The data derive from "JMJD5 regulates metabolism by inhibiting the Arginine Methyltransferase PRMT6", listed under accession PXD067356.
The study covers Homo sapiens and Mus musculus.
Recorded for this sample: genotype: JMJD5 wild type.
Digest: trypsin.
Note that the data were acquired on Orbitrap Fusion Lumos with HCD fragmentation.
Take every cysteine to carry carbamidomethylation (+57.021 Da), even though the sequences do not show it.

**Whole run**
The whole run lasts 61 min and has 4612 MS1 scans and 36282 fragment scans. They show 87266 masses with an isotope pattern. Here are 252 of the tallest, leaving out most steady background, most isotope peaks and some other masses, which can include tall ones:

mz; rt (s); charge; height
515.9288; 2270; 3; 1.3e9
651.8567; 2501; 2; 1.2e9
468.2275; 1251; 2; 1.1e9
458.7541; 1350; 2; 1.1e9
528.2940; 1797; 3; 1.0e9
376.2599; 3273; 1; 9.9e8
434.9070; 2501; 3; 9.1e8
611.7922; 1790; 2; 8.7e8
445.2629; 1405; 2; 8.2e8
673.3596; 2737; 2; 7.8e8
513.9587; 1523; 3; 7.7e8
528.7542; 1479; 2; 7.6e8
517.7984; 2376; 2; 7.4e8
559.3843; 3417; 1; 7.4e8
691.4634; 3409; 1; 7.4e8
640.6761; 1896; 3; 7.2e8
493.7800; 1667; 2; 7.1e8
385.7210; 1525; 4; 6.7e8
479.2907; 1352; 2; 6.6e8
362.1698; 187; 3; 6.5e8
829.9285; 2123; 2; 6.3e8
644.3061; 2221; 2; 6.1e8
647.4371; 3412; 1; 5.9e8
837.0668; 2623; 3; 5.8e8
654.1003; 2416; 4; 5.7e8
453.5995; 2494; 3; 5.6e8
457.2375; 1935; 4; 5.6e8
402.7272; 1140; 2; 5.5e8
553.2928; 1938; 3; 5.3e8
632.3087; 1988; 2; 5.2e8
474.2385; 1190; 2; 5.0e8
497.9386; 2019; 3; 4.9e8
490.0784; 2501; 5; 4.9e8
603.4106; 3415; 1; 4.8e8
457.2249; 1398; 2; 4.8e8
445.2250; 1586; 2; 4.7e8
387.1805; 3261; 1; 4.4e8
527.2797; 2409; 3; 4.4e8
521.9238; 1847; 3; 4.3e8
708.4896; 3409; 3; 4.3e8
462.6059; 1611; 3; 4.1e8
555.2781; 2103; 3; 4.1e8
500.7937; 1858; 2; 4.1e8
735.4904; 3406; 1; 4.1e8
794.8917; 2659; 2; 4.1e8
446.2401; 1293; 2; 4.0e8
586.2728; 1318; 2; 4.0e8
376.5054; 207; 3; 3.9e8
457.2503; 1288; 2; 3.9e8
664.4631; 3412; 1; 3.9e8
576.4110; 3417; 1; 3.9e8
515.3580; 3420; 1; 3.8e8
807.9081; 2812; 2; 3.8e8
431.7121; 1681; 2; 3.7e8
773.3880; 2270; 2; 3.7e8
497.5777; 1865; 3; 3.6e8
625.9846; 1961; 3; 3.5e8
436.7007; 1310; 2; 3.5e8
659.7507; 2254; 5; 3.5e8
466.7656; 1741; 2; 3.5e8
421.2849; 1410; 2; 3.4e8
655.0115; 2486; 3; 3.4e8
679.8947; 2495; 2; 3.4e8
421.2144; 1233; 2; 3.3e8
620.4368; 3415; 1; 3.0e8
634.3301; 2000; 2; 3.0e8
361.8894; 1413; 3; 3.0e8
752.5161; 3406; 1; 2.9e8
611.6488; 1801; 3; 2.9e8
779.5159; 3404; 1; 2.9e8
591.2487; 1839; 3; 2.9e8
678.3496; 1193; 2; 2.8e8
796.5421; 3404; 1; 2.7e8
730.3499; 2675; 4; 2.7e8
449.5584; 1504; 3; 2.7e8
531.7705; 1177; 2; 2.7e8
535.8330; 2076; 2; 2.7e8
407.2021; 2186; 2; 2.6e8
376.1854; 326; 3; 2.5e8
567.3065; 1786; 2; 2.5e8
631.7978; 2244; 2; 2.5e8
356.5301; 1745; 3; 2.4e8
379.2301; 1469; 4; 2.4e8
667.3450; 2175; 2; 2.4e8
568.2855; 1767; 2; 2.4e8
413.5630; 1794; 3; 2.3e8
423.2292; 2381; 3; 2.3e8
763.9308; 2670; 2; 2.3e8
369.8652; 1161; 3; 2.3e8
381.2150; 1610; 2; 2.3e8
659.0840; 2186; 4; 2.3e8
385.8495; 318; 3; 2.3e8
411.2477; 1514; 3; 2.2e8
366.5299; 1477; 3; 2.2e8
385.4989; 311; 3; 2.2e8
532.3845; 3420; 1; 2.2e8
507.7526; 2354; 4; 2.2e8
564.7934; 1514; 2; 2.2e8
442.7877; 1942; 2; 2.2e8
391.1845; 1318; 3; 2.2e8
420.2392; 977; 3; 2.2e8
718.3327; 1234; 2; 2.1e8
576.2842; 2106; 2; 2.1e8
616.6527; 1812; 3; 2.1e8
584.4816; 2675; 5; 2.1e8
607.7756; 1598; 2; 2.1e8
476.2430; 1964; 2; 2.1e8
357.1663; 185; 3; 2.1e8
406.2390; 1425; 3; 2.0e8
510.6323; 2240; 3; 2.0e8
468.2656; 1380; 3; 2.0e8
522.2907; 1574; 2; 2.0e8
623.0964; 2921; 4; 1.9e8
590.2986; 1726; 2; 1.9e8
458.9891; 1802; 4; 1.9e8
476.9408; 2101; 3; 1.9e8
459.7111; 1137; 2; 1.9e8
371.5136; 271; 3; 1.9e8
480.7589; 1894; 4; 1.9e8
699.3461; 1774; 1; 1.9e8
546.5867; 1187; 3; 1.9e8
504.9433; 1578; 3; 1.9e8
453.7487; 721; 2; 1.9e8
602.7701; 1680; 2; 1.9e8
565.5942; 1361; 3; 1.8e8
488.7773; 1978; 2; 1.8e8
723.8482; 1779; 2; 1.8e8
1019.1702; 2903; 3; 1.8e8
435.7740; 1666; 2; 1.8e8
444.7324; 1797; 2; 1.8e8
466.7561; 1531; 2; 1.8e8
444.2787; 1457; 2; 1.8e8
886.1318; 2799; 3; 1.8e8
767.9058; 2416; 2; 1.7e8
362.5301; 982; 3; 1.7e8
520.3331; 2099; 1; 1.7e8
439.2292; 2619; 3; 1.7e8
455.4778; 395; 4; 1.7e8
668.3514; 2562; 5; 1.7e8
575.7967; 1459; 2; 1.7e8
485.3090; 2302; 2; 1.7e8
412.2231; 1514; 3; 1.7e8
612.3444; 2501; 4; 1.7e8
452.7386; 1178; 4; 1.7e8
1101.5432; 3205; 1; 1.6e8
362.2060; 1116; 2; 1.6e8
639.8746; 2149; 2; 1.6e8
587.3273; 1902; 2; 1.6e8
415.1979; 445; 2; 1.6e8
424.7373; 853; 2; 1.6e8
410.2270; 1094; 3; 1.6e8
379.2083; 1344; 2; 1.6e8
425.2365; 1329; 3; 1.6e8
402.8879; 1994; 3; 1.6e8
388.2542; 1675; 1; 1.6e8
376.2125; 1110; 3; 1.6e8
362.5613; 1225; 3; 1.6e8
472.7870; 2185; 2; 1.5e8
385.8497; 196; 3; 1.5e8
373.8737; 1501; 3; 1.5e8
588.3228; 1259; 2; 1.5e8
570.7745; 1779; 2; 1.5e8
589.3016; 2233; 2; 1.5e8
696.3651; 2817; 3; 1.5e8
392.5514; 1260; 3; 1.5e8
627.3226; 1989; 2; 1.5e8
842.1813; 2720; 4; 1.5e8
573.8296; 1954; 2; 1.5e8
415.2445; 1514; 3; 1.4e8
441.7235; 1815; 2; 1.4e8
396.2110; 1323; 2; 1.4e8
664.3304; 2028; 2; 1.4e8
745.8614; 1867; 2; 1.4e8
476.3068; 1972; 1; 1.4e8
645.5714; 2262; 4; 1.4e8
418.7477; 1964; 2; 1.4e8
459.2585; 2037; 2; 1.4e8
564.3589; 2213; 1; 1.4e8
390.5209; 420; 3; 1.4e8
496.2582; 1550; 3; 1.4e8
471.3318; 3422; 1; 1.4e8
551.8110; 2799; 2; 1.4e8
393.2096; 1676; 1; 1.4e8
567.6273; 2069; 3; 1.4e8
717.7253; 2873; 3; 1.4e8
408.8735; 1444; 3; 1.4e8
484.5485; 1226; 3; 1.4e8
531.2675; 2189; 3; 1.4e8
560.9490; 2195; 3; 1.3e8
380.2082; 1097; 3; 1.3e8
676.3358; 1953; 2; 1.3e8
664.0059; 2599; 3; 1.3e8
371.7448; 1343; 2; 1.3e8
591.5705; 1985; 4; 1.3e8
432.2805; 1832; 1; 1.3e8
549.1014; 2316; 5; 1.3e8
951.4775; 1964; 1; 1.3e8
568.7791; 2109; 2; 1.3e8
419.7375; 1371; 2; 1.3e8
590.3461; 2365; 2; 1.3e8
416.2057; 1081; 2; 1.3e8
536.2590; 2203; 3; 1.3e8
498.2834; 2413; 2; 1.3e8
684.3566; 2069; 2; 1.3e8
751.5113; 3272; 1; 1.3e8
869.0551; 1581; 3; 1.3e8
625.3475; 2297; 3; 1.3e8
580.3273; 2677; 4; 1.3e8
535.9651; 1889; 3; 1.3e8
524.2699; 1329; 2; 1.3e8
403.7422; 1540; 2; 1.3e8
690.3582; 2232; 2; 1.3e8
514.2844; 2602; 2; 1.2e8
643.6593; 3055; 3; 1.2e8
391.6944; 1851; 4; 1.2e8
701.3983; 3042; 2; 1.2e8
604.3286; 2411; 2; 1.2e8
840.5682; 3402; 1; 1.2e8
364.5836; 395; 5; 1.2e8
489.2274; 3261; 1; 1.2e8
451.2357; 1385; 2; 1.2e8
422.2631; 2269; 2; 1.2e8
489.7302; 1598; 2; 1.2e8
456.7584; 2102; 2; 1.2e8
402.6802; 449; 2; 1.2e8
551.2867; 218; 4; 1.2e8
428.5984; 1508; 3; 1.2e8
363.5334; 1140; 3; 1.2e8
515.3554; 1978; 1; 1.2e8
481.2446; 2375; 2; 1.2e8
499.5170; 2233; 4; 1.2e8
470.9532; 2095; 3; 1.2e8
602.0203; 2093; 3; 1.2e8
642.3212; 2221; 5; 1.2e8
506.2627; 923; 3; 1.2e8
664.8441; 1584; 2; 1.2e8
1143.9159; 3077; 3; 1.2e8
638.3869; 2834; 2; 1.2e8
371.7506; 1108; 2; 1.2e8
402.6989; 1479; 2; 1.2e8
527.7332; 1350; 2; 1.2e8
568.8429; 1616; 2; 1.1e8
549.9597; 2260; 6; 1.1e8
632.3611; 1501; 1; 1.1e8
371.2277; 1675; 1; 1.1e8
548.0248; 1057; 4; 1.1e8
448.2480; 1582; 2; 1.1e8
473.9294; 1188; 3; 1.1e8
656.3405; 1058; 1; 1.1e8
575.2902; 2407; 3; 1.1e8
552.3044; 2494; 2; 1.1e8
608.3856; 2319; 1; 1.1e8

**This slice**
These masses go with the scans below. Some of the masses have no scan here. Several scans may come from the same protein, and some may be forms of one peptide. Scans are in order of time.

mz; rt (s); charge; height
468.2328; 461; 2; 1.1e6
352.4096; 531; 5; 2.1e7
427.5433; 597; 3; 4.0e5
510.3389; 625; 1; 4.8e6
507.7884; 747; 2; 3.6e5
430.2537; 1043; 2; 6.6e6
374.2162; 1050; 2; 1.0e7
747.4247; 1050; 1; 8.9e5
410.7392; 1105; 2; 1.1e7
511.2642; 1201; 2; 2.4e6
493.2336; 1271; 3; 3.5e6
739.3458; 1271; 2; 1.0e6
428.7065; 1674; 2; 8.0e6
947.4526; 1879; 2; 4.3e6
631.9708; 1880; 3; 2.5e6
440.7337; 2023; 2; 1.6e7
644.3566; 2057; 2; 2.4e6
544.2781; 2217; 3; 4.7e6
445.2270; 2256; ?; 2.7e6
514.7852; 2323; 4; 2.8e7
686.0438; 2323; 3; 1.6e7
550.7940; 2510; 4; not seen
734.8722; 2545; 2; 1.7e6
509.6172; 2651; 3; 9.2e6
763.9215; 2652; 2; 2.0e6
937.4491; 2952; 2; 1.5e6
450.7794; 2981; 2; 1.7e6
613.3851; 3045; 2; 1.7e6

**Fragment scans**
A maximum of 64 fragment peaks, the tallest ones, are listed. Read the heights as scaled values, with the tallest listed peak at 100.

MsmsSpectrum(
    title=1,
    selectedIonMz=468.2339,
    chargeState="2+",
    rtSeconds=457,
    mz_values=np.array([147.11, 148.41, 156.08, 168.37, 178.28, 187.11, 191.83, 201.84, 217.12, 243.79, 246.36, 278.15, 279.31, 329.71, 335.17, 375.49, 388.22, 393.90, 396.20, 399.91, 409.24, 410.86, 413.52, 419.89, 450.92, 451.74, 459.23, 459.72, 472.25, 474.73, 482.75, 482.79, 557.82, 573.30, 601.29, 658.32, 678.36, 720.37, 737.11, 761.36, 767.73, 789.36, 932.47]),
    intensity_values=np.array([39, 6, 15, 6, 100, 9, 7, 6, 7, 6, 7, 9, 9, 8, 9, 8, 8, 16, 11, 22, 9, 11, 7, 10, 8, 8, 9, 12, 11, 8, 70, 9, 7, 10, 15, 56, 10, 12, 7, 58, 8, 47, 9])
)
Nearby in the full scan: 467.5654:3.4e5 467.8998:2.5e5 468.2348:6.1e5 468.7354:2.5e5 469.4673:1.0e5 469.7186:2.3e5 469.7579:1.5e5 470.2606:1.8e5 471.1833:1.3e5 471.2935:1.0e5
Best match: RVSEEGMK
Conf.: fairly confident
Close rivals: nothing close
Assignments: 147.11: y1; 278.15: y2; 335.17: y3; 459.23: precursor-H2O²⁺; 459.72: precursor-NH3²⁺; 472.25: b4; 573.30: a5; 601.29: b5; 658.32: b6; 761.36: a7; 789.36: b7

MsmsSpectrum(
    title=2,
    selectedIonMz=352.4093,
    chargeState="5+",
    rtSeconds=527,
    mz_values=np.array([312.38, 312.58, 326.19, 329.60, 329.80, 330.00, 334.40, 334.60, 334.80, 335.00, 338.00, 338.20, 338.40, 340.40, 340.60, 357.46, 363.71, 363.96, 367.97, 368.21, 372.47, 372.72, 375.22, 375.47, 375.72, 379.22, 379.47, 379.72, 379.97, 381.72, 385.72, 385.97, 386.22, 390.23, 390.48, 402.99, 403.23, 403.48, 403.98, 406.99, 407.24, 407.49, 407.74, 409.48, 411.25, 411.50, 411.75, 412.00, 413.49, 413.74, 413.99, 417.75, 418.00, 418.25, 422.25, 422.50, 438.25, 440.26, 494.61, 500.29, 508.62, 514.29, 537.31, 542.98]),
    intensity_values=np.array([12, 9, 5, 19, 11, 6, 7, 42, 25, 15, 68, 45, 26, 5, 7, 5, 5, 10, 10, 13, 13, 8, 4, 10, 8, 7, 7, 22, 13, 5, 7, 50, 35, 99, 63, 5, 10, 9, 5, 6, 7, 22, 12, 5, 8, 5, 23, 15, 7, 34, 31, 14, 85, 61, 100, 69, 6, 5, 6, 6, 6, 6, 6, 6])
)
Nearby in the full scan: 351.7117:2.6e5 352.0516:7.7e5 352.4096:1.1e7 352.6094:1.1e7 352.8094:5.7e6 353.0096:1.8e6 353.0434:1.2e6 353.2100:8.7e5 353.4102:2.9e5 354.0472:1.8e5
Best match: none found

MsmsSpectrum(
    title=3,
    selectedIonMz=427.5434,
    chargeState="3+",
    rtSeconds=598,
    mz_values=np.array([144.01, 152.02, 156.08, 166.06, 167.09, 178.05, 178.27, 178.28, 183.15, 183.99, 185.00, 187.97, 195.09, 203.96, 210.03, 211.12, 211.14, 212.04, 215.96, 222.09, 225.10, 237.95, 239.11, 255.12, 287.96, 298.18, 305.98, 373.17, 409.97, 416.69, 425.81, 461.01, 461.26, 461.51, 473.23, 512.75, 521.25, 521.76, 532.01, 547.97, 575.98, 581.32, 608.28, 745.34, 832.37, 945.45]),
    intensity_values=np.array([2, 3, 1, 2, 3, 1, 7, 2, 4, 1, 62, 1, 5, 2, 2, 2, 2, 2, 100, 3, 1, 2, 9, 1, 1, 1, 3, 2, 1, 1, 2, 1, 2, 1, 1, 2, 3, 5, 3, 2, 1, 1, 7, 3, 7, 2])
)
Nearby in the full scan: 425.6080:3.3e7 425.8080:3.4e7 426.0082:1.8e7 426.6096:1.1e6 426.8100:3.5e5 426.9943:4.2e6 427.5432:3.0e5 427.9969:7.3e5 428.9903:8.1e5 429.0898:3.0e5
Best match: THPLSHSSMQR
Conf.: confident
Close rivals: nothing close
Assignments: 211.12: a2; 239.11: b2; 373.17: y6²⁺; 416.69: y7²⁺; 473.23: y8²⁺; 512.75: y9-H2O²⁺; 521.25: y4; 521.76: y9²⁺; 608.28: y5; 745.34: y6; 832.37: y7; 945.45: y8

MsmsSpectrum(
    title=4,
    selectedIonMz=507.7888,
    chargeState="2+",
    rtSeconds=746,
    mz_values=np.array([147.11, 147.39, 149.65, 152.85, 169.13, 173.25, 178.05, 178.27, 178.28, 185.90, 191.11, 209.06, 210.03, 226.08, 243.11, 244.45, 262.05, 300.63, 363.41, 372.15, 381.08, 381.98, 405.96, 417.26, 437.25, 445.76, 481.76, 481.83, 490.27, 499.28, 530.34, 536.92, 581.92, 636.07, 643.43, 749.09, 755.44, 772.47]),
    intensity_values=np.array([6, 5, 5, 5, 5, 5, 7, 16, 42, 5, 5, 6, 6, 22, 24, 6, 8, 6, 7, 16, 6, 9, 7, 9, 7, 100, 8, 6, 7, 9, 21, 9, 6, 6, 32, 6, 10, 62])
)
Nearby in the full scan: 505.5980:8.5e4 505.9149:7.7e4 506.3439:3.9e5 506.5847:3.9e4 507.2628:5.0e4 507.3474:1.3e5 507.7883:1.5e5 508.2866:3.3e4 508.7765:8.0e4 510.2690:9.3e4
Best match: NQELRQVK
Conf.: tentative
Close rivals: NQEIIRNK (doubtful)
Assignments, taking the likeliest candidate: 147.11: y1; 226.08: b2-NH3; 243.11: b2; 372.15: b3; 499.28: precursor-NH3²⁺; 530.34: y4; 643.43: y5; 755.44: y6-NH3; 772.47: y6

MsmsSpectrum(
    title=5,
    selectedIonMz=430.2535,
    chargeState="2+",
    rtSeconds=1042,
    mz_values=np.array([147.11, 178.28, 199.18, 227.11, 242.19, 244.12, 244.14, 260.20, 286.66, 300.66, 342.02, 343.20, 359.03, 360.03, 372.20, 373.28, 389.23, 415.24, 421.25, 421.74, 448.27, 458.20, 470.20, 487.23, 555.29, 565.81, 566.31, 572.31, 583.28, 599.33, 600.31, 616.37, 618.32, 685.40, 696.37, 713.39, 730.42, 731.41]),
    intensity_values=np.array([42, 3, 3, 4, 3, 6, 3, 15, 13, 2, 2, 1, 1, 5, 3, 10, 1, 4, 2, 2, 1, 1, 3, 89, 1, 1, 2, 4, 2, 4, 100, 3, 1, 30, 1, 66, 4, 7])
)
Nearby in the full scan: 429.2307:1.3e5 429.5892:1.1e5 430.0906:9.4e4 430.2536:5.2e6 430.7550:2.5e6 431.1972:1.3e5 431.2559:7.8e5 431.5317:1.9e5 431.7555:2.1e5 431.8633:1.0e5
Best match: SRQDLLK
Conf.: confident
Close rivals: nothing close
Assignments: 147.11: y1; 227.11: b2-NH3; 242.19: y2-H2O; 244.12: b4²⁺; 244.14: b2; 260.20: y2; 300.66: b5²⁺; 372.20: b3; 373.28: y3; 421.25: precursor-H2O²⁺; 421.74: precursor-NH3²⁺; 470.20: b4-NH3; 487.23: b4; 572.31: a5; 583.28: b5-NH3; 600.31: b5; 616.37: y5; 685.40: a6; 696.37: b6-NH3; 713.39: b6

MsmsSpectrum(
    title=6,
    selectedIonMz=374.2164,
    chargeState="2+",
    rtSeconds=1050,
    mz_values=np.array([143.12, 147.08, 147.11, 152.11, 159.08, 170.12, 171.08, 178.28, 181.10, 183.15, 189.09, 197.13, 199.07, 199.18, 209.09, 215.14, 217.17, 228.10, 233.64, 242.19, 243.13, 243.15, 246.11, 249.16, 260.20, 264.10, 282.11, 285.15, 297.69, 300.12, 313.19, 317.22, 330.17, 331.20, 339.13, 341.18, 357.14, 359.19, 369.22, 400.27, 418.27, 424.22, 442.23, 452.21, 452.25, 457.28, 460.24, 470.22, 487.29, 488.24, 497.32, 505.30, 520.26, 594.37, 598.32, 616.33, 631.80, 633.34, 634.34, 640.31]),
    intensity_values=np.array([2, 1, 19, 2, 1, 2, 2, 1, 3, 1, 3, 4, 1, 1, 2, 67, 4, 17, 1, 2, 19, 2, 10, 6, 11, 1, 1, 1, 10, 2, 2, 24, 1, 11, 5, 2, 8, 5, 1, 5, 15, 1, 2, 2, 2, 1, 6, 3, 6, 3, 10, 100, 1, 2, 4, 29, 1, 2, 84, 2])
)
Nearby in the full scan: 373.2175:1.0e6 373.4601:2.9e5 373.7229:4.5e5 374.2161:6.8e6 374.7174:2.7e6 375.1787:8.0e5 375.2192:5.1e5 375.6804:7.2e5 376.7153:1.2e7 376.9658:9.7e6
Best match: LESTGLK
Conf.: confident
Close rivals: nothing close
Assignments: 147.11: y1; 159.08: int(TG); 171.08: int(ST-H2O); 189.09: int(ST); 215.14: a2; 228.10: int(STG-H2O); 242.19: y2-H2O; 243.13: b2; 246.11: int(STG); 260.20: y2; 317.22: y3; 330.17: b3; 359.19: int(STGL); 418.27: y4; 460.24: a5; 470.22: b5-H2O; 487.29: y5-H2O; 488.24: b5; 505.30: y5; 616.33: y6-H2O; 634.34: y6

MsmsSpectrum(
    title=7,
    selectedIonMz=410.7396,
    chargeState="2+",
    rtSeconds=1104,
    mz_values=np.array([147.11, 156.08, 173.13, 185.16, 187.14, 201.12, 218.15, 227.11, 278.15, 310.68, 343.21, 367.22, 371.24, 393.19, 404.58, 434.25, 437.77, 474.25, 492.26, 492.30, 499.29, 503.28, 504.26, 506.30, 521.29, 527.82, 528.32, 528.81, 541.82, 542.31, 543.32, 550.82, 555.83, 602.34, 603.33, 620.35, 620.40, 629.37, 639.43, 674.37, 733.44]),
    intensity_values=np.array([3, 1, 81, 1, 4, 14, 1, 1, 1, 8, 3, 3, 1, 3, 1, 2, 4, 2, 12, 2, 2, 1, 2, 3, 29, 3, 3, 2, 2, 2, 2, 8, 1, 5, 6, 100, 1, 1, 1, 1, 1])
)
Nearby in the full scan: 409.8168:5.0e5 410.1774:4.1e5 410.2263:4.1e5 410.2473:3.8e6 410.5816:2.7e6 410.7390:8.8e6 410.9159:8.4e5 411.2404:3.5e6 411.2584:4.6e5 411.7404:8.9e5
Best match: SIVSRMK
Conf.: confident
Close rivals: nothing close
Assignments: 147.11: y1; 173.13: a2; 201.12: b2; 278.15: y2; 310.68: y5²⁺; 343.21: int(VSR); 367.22: y6²⁺; 434.25: y3; 474.25: int(VSRM); 503.28: y4-H2O; 504.26: y4-NH3; 521.29: y4; 543.32: b5; 602.34: y5-H2O; 603.33: y5-NH3; 620.35: y5; 674.37: b6; 733.44: y6

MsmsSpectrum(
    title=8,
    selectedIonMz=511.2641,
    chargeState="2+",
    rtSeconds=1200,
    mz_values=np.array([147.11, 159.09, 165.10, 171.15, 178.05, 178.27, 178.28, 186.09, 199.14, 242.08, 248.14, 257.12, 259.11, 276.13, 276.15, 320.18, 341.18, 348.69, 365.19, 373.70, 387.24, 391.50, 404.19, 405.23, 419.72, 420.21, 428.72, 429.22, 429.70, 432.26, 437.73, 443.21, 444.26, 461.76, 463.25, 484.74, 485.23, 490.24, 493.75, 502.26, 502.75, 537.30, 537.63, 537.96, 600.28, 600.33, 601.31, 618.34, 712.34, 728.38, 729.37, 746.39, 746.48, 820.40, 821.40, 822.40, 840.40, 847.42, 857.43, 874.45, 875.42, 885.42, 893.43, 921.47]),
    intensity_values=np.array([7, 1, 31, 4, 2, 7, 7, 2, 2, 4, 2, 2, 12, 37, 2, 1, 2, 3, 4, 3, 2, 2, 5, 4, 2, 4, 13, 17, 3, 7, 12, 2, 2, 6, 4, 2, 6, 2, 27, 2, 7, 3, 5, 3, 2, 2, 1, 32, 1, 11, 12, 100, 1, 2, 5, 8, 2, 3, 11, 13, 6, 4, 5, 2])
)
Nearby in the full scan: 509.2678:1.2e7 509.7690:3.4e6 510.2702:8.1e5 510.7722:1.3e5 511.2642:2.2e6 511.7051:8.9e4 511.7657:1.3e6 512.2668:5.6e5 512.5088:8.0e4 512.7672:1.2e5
Best match: FQQWREK
Conf.: confident
Close rivals: nothing close
Assignments: 147.11: y1; 159.09: immonium W; 248.14: a2; 257.12: int(QQ); 259.11: b2-NH3; 276.13: b2; 276.15: y2; 365.19: y5-NH3²⁺; 373.70: y5²⁺; 404.19: b3; 428.72: y6-H2O²⁺; 429.22: y6-NH3²⁺; 429.70: b6-NH3²⁺; 432.26: y3; 437.73: y6²⁺; 502.26: precursor-H2O²⁺; 502.75: precursor-NH3²⁺; 600.33: y4-H2O; 601.31: y4-NH3; 618.34: y4; 728.38: y5-H2O; 729.37: y5-NH3; 746.39: y5; 847.42: a6; 857.43: y6-NH3; 874.45: y6; 875.42: b6

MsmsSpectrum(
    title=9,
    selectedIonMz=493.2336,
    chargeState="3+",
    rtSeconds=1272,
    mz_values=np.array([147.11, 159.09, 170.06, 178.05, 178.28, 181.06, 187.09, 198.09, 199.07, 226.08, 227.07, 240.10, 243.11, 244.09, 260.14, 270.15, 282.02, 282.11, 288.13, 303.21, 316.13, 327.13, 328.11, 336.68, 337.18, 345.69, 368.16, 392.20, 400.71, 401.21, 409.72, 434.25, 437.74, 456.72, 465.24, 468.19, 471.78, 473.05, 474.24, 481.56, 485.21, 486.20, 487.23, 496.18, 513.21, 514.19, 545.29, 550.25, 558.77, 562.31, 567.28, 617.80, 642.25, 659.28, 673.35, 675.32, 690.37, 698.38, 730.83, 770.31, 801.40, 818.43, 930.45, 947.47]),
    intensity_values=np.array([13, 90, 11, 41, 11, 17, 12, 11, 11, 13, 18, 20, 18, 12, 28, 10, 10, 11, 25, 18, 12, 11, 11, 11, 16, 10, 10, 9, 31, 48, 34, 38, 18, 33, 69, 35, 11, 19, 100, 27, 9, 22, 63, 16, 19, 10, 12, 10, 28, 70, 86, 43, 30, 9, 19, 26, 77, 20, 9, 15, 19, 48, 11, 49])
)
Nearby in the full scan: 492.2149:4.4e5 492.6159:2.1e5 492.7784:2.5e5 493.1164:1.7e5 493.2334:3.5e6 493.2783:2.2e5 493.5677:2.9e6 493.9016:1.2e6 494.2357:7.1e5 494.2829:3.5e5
Best match: QDTWEQQQMRK
Conf.: confident
Close rivals: nothing close
Assignments: 147.11: y1; 159.09: immonium W; 226.08: b2-H2O; 227.07: b2-NH3; 244.09: b2; 260.14: int(TW-CO); 288.13: int(TW); 303.21: y2; 316.13: int(WE); 327.13: b3-H2O; 328.11: b3-NH3; 337.18: y5-NH3²⁺; 345.69: y5²⁺; 401.21: y6-NH3²⁺; 409.72: y6²⁺; 434.25: y3; 465.24: y7-H2O²⁺; 474.24: y7²⁺; 487.23: precursor-H2O³⁺; 513.21: b4-H2O; 514.19: b4-NH3; 545.29: y4-NH3; 558.77: y8-NH3²⁺; 562.31: y4; 567.28: y8²⁺; 617.80: y9²⁺; 642.25: b5-H2O; 673.35: y5-NH3; 675.32: y10²⁺; 690.37: y5; 770.31: b6-H2O; 801.40: y6-NH3; 818.43: y6; 930.45: y7-NH3; 947.47: y7

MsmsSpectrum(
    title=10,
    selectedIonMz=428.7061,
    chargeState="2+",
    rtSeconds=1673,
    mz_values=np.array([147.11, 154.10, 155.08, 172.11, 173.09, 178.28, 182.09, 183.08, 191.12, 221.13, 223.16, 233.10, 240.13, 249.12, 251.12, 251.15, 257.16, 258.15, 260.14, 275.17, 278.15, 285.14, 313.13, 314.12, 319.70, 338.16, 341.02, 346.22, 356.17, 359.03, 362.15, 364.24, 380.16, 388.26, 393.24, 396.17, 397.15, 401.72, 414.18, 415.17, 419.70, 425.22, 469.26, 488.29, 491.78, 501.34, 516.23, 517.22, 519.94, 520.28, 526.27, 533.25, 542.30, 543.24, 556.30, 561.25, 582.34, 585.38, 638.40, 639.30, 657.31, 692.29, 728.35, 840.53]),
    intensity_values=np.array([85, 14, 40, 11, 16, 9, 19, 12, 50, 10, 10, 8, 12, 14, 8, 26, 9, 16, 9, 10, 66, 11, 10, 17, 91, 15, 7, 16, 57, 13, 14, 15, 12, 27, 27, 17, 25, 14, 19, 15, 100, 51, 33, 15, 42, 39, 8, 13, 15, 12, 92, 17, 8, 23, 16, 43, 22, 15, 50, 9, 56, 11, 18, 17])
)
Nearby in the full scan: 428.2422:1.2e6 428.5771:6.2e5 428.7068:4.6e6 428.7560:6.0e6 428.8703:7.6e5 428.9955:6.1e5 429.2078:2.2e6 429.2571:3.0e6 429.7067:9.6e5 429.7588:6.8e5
Best match: QAMTFMK
Conf.: confident
Close rivals: nothing close
Assignments: 147.11: y1; 172.11: a2; 182.09: b2-H2O; 183.08: b2-NH3; 260.14: y2-H2O; 278.15: y2; 313.13: b3-H2O; 314.12: b3-NH3; 362.15: int(MTF-H2O); 380.16: int(MTF); 414.18: b4-H2O; 415.17: b4-NH3; 419.70: precursor-H2O²⁺; 425.22: y3; 526.27: y4; 561.25: b5-H2O; 639.30: y5-H2O; 657.31: y5; 692.29: b6-H2O; 728.35: y6
Apparently also in the isolation window: AFHLLQK, charge 2, m/z 428.76; its peaks: 275.17: y2; 356.17: b3; 388.26: y3; 469.26: b4; 501.34: y4; 582.34: b5; 638.40: y5

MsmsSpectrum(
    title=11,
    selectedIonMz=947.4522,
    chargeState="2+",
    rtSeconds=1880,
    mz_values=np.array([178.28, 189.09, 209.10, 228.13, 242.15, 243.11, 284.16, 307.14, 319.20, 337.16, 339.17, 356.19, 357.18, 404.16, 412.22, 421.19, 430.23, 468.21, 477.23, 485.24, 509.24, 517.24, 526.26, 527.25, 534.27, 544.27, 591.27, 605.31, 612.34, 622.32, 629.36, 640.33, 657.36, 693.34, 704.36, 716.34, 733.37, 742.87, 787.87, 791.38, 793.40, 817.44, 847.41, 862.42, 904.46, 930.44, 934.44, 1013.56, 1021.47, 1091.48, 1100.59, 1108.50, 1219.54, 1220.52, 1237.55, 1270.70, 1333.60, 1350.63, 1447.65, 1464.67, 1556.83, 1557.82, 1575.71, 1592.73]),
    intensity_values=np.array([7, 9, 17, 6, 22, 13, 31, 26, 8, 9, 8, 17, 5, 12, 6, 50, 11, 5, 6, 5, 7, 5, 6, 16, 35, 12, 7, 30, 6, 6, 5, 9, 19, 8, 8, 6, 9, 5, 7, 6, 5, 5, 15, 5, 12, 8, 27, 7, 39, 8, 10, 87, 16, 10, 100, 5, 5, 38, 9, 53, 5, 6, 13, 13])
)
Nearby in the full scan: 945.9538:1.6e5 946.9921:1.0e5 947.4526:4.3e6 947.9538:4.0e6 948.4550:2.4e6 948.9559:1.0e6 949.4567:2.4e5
Best match: STIQNLESSSNQALNCK
Conf.: confident
Close rivals: nothing close
Assignments: 189.09: b2; 228.13: int(NL); 242.15: int(IQ); 243.11: int(QN); 284.16: b3-H2O; 307.14: y2; 339.17: int(NLE-H2O); 356.19: int(IQN); 357.18: int(NLE); 404.16: y3-NH3; 412.22: b4-H2O; 421.19: y3; 430.23: b4; 485.24: int(QNLE); 517.24: y4-NH3; 526.26: b5-H2O; 527.25: b5-NH3; 534.27: y4; 544.27: b5; 605.31: y5; 629.36: a6; 640.33: b6-NH3; 657.36: b6; 716.34: y6-NH3; 733.37: y6; 787.87: y14-H2O²⁺; 847.41: y7; 934.44: y8; 1021.47: y9; 1091.48: y10-NH3; 1108.50: y10; 1219.54: y11-H2O; 1220.52: y11-NH3; 1237.55: y11; 1333.60: y12-NH3; 1350.63: y12; 1447.65: y13-NH3; 1464.67: y13; 1575.71: y14-NH3; 1592.73: y14

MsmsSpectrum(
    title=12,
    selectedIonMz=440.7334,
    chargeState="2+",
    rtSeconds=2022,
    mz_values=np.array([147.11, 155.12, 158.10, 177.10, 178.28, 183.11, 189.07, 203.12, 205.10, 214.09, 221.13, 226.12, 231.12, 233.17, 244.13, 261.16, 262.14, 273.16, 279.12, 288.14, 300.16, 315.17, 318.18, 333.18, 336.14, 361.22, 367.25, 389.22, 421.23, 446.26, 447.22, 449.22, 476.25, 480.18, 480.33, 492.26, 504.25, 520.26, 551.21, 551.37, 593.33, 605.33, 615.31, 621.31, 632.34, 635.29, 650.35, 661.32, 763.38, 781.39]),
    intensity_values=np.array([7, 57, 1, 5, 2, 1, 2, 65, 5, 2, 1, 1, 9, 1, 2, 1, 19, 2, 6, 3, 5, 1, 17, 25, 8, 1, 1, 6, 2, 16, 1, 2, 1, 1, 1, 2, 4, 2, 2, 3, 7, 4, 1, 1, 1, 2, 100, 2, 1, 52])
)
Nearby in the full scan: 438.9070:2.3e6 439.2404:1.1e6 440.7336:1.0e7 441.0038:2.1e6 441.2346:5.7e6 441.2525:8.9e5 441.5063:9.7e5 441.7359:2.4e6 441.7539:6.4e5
Best match: VMGFLADK
Conf.: confident
Close rivals: nothing close
Assignments: 147.11: y1; 177.10: int(GF-CO); 189.07: int(MG); 203.12: a2; 205.10: int(GF); 231.12: b2; 233.17: int(FL-CO); 244.13: y2-H2O; 261.16: int(FL); 262.14: y2; 288.14: b3; 300.16: int(LAD); 315.17: y3-H2O; 318.18: int(GFL); 333.18: y3; 336.14: int(MGF); 389.22: int(GFLA); 446.26: y4; 447.22: int(FLAD); 449.22: int(MGFL); 593.33: y5; 632.34: y6-H2O; 650.35: y6; 763.38: y7-H2O; 781.39: y7

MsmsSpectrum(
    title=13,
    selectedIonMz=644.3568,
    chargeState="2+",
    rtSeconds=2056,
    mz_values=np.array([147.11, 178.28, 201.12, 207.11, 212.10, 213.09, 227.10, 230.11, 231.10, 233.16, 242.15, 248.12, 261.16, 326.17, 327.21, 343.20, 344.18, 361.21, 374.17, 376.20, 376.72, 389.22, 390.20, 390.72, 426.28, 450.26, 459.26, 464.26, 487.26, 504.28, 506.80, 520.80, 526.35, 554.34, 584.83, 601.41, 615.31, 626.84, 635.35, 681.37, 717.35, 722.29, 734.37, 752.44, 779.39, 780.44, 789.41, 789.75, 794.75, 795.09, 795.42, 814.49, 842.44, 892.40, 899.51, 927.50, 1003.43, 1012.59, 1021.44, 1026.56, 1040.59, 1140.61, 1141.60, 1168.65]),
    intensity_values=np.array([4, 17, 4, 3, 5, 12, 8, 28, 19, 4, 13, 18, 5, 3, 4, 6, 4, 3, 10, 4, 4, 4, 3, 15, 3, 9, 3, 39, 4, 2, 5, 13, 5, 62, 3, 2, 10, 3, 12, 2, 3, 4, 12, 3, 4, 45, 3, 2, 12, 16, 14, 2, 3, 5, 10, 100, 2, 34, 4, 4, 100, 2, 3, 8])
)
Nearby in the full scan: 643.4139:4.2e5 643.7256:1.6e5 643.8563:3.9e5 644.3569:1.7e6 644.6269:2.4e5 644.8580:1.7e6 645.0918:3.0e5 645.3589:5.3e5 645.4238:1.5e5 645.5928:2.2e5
Best match: VARVQPEFLQT
Conf.: confident
Close rivals: nothing close
Assignments: 227.10: int(PE); 230.11: y2-H2O; 231.10: y2-NH3; 233.16: int(FL-CO); 242.15: int(LQ); 248.12: y2; 261.16: int(FL); 327.21: b3; 343.20: y3-H2O; 344.18: y3-NH3; 361.21: y3; 374.17: int(PEF); 389.22: int(FLQ); 390.72: b7²⁺; 426.28: b4; 464.26: b8²⁺; 487.26: int(PEFL); 520.80: b9²⁺; 526.35: a5; 554.34: b5; 584.83: b10²⁺; 615.31: int(PEFLQ); 635.35: precursor-H2O²⁺; 717.35: y6-NH3; 734.37: y6; 752.44: a7; 780.44: b7; 899.51: a8; 927.50: b8; 1012.59: a9; 1040.59: b9; 1168.65: b10

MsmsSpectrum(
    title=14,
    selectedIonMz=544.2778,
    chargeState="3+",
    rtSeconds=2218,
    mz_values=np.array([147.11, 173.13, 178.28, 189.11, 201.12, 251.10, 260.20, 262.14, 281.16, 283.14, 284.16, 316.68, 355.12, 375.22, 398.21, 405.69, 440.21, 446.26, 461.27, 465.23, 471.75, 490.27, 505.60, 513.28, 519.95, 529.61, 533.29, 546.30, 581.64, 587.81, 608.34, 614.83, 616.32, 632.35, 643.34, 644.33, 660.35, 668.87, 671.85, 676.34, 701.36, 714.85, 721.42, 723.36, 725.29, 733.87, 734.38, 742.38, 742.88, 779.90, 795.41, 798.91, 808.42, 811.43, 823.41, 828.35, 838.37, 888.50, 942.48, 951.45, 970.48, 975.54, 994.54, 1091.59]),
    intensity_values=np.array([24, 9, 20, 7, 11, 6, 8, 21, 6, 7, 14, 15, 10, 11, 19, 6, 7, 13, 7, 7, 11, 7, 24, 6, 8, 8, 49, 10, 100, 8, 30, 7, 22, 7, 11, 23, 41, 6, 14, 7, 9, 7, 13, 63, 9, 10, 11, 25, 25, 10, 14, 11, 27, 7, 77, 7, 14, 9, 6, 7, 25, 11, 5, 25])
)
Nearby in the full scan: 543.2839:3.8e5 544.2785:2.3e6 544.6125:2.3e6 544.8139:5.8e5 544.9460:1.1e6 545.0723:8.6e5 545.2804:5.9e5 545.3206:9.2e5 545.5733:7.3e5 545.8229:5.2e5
Best match: FGERVAYFQSALDK
Conf.: confident
Close rivals: nothing close
Assignments: 147.11: y1; 262.14: y2; 375.22: y3; 446.26: y4; 533.29: y5; 632.35: a6; 643.34: y6-H2O; 644.33: y6-NH3; 660.35: b6; 676.34: b12-H2O²⁺; 742.38: y13²⁺; 742.88: y13²⁺ 13C; 795.41: a7; 808.42: y7; 823.41: b7; 942.48: a8; 970.48: b8

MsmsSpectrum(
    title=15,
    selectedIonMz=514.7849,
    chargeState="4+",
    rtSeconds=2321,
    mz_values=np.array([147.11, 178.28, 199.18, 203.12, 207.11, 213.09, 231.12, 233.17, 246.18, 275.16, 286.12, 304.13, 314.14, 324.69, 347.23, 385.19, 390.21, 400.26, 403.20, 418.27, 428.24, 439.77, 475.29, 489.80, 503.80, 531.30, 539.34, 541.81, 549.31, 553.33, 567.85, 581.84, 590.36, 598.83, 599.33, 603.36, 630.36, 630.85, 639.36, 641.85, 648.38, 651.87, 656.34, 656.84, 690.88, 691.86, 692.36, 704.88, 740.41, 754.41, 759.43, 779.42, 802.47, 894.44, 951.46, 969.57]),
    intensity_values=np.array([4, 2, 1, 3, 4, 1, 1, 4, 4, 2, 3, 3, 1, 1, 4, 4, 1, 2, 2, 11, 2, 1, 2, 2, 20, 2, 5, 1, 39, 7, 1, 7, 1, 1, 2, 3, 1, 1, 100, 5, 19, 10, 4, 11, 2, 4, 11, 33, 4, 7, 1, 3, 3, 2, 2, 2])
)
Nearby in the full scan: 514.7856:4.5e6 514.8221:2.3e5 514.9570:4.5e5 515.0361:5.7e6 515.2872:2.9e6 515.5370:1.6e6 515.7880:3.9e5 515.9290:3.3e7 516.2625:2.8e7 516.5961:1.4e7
Best match: GRLNRLPAAGVGDMVMATVK
Conf.: confident
Close rivals: nothing close
Assignments: 147.11: y1; 203.12: int(MV-CO); 231.12: int(MV); 246.18: y2; 275.16: y5²⁺; 286.12: int(MAT-H2O); 304.13: int(MAT); 324.69: y6²⁺; 347.23: y3; 390.21: y7²⁺; 400.26: y4-H2O; 403.20: int(VMAT); 418.27: y4; 439.77: b8²⁺; 475.29: b9²⁺; 503.80: b10²⁺; 531.30: y5-H2O; 549.31: y5; 553.33: b11²⁺; 581.84: b12²⁺; 630.85: b13-NH3²⁺; 639.36: b13²⁺; 648.38: y6; 704.88: b14²⁺; 754.41: b15²⁺; 779.42: y7; 894.44: y8; 951.46: y9

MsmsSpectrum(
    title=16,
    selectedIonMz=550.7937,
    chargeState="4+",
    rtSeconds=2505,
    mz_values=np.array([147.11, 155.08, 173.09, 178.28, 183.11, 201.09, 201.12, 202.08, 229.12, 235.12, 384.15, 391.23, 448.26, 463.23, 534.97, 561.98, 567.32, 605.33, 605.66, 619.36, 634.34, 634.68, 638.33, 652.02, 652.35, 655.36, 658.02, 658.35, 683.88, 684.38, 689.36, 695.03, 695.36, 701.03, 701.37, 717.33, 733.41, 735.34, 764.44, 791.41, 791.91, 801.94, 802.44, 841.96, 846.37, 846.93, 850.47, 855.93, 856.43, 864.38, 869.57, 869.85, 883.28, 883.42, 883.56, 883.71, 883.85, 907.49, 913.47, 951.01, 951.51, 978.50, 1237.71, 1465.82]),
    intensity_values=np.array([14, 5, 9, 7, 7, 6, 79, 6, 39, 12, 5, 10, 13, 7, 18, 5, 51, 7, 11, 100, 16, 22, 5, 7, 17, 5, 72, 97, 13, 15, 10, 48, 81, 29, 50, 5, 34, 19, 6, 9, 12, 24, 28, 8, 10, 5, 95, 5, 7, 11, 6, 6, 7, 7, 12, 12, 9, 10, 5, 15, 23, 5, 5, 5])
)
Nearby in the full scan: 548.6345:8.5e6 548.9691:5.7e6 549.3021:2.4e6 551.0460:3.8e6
Best match: VEASNPHVEPRFLYLGPFK
Conf.: confident
Close rivals: nothing close
Assignments: 147.11: y1; 155.08: int(GP); 173.09: int(EA-CO); 201.09: int(EA); 201.12: a2; 202.08: int(SN); 229.12: b2; 235.12: int(PH); 391.23: y3; 448.26: y4; 463.23: int(PHVE); 534.97: y13³⁺; 567.32: y14³⁺; 605.33: y15³⁺; 605.66: y15³⁺ 13C; 619.36: y10²⁺; 634.34: y16³⁺; 634.68: y16³⁺ 13C; 658.02: y17³⁺; 658.35: y17³⁺ 13C; 683.88: y11²⁺; 684.38: y11²⁺ 13C; 701.03: y18³⁺; 701.37: y18³⁺ 13C; 717.33: b7-H2O; 733.41: y12²⁺; 735.34: b7; 801.94: y13²⁺; 802.44: y13²⁺ 13C; 841.96: y14-NH3²⁺; 850.47: y14²⁺; 907.49: y15²⁺; 951.01: y16²⁺; 951.51: y16²⁺ 13C; 1237.71: y10; 1465.82: y12

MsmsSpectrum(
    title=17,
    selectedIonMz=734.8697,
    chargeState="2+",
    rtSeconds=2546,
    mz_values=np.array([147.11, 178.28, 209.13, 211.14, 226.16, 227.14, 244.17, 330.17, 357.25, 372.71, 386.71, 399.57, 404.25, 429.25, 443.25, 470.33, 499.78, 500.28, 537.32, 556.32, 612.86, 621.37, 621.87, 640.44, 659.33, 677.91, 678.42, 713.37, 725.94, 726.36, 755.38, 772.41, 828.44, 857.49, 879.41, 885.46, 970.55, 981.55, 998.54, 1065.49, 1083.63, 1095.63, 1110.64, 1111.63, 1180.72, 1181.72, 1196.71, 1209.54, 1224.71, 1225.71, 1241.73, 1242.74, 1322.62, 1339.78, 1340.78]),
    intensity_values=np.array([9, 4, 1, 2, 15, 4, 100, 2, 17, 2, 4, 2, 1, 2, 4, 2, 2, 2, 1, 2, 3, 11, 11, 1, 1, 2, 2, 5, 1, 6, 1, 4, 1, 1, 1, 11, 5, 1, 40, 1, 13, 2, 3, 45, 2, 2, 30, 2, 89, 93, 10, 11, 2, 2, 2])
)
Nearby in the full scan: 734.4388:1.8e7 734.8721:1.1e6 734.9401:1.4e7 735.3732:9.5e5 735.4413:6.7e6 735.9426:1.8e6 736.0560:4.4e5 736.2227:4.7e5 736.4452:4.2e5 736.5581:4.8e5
Best match: [Carbamyl]-FQERQFWSGLK
Conf.: doubtful
Close rivals: nothing close
Assignments: 147.11: y1; 404.25: y4; 726.36: precursor-NH3²⁺; 879.41: b6; 1065.49: b7; 1209.54: b9; 1322.62: b10

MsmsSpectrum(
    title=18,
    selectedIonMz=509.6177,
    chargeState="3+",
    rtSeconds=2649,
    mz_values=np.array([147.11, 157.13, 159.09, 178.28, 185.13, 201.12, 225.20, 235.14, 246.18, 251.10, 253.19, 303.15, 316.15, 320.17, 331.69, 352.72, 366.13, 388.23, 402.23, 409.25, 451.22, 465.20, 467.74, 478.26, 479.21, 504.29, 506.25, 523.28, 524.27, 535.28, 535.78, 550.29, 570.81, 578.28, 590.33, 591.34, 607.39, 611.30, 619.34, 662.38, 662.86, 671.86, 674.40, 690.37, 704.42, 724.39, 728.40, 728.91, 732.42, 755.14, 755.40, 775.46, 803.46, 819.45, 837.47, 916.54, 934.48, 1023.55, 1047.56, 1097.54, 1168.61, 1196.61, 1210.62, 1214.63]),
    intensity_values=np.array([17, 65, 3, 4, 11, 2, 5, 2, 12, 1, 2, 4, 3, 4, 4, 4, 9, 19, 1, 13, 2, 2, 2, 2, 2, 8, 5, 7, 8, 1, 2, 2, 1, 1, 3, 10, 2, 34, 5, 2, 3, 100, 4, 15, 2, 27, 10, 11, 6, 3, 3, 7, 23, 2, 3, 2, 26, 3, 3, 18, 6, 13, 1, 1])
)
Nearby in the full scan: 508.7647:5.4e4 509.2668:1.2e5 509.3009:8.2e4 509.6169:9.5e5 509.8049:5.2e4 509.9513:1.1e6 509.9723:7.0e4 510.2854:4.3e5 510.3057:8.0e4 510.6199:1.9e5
Best match: AIYRWLLSDYVK
Conf.: confident
Close rivals: nothing close
Assignments: 147.11: y1; 157.13: a2; 159.09: immonium W; 185.13: b2; 201.12: int(LS); 246.18: y2; 316.15: int(LSD); 320.17: int(YR); 366.13: int(SDY); 402.23: b6²⁺; 409.25: y3; 465.20: int(SDYV); 479.21: int(LSDY); 504.29: b4; 506.25: int(YRW); 524.27: y4; 590.33: y9²⁺; 611.30: y5; 619.34: int(IYRW); 662.38: a5; 662.86: y10-H2O²⁺; 671.86: y10²⁺; 690.37: b5; 724.39: y6; 728.40: y11²⁺; 728.91: y11²⁺ 13C; 775.46: a6; 803.46: b6; 837.47: y7; 916.54: b7; 1023.55: y8

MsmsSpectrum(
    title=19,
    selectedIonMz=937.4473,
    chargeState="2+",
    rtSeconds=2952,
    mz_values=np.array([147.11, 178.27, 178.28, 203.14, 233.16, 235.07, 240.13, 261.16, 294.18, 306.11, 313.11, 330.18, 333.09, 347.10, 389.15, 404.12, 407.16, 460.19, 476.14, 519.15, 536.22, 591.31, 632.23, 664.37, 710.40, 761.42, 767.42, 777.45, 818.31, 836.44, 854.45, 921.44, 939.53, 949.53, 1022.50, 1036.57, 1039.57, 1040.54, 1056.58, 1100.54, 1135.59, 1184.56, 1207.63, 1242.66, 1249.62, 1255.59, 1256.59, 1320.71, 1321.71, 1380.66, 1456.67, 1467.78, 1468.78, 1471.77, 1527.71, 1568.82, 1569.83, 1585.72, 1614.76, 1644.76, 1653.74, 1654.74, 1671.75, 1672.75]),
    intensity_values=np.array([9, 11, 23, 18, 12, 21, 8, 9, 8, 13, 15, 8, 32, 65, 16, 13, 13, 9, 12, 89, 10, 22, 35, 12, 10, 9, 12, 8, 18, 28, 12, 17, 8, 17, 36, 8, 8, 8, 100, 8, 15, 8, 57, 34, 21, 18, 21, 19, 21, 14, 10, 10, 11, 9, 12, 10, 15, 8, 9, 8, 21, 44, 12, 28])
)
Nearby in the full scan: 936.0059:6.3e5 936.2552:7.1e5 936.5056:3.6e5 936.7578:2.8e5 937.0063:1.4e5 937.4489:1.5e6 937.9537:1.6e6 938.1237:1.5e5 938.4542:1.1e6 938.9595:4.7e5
Best match: [Carbamyl]-ECADLWPRIASNAGSIA
Conf.: fairly confident
Close rivals: nothing close
Assignments: 203.14: y2; 333.09: b2; 347.10: int(CAD); 404.12: b3; 460.19: int(CADL); 519.15: b4; 632.23: b5; 818.31: b6; 1056.58: y11; 1184.56: b9; 1242.66: y12; 1255.59: b10; 1256.59: b10 13C; 1456.67: b12; 1527.71: b13; 1653.74: b15-H2O; 1671.75: b15

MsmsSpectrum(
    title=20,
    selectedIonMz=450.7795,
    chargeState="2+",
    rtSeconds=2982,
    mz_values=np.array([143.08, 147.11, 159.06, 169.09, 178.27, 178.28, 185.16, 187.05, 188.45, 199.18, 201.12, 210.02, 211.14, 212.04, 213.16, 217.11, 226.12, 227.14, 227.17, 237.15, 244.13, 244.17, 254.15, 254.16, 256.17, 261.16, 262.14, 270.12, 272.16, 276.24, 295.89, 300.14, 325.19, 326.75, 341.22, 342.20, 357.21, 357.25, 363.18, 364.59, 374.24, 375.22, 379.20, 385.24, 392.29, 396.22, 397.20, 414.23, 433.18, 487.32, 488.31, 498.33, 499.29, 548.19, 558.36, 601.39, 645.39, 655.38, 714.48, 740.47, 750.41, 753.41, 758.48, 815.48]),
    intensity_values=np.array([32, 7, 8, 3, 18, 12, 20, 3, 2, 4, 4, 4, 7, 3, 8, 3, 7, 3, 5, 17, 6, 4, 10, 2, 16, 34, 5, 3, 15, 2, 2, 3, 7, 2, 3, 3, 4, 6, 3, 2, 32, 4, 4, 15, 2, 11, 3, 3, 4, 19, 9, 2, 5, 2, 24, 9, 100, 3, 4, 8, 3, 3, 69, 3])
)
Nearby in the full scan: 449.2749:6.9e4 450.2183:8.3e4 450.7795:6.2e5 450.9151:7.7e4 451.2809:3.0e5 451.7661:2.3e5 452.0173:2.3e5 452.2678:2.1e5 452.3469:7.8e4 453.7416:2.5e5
Best match: [Carbamyl]-VLSAIINK
Conf.: fairly confident
Close rivals: nothing close
Assignments: 143.08: b1; 147.11: y1; 199.18: int(II-CO); 201.12: int(LS); 227.17: int(II); 244.13: y2-NH3; 244.17: y4²⁺; 254.15: int(LSA-H2O); 256.17: b2; 261.16: y2; 272.16: int(LSA); 325.19: b3-H2O; 341.22: int(IIN); 357.21: y3-NH3; 374.24: y3; 385.24: int(LSAI); 396.22: b4-H2O; 414.23: b4; 487.32: y4; 558.36: y5; 645.39: y6; 740.47: y7-H2O; 758.48: y7

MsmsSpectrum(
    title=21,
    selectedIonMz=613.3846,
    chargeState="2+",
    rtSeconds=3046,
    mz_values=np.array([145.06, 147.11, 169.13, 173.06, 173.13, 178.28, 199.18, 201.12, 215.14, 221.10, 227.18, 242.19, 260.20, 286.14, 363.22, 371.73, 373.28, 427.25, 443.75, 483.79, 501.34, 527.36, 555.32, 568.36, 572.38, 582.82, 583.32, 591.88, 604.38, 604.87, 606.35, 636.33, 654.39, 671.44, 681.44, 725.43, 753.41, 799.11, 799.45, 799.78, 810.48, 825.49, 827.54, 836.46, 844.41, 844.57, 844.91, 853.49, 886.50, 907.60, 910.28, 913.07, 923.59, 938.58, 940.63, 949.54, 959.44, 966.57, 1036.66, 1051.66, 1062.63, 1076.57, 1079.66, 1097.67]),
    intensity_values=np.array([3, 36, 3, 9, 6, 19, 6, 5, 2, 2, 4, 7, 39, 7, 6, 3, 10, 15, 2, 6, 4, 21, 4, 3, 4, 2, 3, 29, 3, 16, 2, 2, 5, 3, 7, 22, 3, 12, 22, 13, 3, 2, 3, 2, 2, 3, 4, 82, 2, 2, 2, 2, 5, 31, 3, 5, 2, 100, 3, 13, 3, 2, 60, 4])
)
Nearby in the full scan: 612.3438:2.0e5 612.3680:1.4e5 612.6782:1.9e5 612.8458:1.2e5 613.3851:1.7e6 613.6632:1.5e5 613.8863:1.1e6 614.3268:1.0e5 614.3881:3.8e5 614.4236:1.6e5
Best match: [Carbamyl]-ELLRVAQILK
Conf.: fairly confident
Close rivals: nothing close
Assignments: 145.06: a1; 147.11: y1; 173.06: b1; 199.18: int(LL-CO); 227.18: int(LL); 242.19: y2-H2O; 260.20: y2; 286.14: b2; 363.22: b6²⁺; 373.28: y3; 427.25: b7²⁺; 483.79: b8²⁺; 501.34: y4; 527.36: y9²⁺; 555.32: b4; 572.38: y5; 604.38: precursor-H2O²⁺; 604.87: precursor-NH3²⁺; 654.39: b5; 671.44: y6; 725.43: b6; 825.49: a7; 827.54: y7; 836.46: b7-NH3; 853.49: b7; 938.58: a8; 940.63: y8; 949.54: b8-NH3; 966.57: b8; 1051.66: a9; 1062.63: b9-NH3; 1079.66: b9

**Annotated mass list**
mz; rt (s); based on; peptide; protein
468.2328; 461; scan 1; RVSEEGMK; PTPN23
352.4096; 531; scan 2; not assigned; -
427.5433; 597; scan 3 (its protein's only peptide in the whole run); THPLSHSSMQR; JADE3 (rests on one peptide)
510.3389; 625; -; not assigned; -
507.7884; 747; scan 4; NQELRQVK (uncertain); IPO5 (or a close relative), if the peptide is right
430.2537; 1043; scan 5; SRQDLLK; GCFC2
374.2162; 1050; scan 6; LESTGLK; GCFC2
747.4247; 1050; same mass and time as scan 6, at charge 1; LESTGLK; GCFC2
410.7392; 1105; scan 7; SIVSRMK; GCFC2
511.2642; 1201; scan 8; FQQWREK; GCFC2
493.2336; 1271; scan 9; QDTWEQQQMRK; GCFC2
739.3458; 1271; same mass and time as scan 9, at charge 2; QDTWEQQQMRK; GCFC2
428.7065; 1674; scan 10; QAMTFMK; GCFC2
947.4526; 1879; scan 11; STIQNLESSSNQALNCK; GCFC2
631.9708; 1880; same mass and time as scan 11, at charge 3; STIQNLESSSNQALNCK; GCFC2
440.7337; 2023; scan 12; VMGFLADK; CPSF3
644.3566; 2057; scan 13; VARVQPEFLQT; EXOSC1
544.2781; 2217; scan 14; FGERVAYFQSALDK; PTPN23
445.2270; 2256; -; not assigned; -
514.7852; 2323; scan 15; GRLNRLPAAGVGDMVMATVK; RPL23
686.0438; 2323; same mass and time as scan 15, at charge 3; GRLNRLPAAGVGDMVMATVK; RPL23
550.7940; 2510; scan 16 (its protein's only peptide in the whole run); VEASNPHVEPRFLYLGPFK; Cdh6 (rests on one peptide)
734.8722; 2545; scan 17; [Carbamyl]-FQERQFWSGLK (only a guess); GCFC2, if the peptide is right
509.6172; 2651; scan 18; AIYRWLLSDYVK; CPSF3
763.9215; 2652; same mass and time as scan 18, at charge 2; AIYRWLLSDYVK; CPSF3
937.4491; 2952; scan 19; [Carbamyl]-ECADLWPRIASNAGSIA; RPL23
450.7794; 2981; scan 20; [Carbamyl]-VLSAIINK; GCFC2
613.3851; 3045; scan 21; [Carbamyl]-ELLRVAQILK; ATP5PO

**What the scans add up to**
- Scans 1 and 14: 2 peptides of Tyrosine-protein phosphatase non-receptor type 23 (PTPN23, Q9H3S7). These scans cover residues 134-141 and 266-279 of its 1636 residues.
- Scans 5, 6, 7, 8, 9, 10, 11 and 20: 8 peptides of Intron Large complex component GCFC2 (GCFC2, P16383). These scans cover residues 223-233, 305-321, 358-364, 474-480, 514-520, 549-556 and 602-615 of its 781 residues. Scan 17 may belong here too.
- Scans 12 and 18: 2 peptides of Cleavage and polyadenylation specificity factor subunit 3 (CPSF3, Q9UKF6). These scans cover residues 101-112 and 466-473 of its 684 residues.
- Scans 15 and 19: 2 peptides of Large ribosomal subunit protein uL14 (RPL23, P62829). These scans cover residues 47-66 and 124-140 of its 140 residues.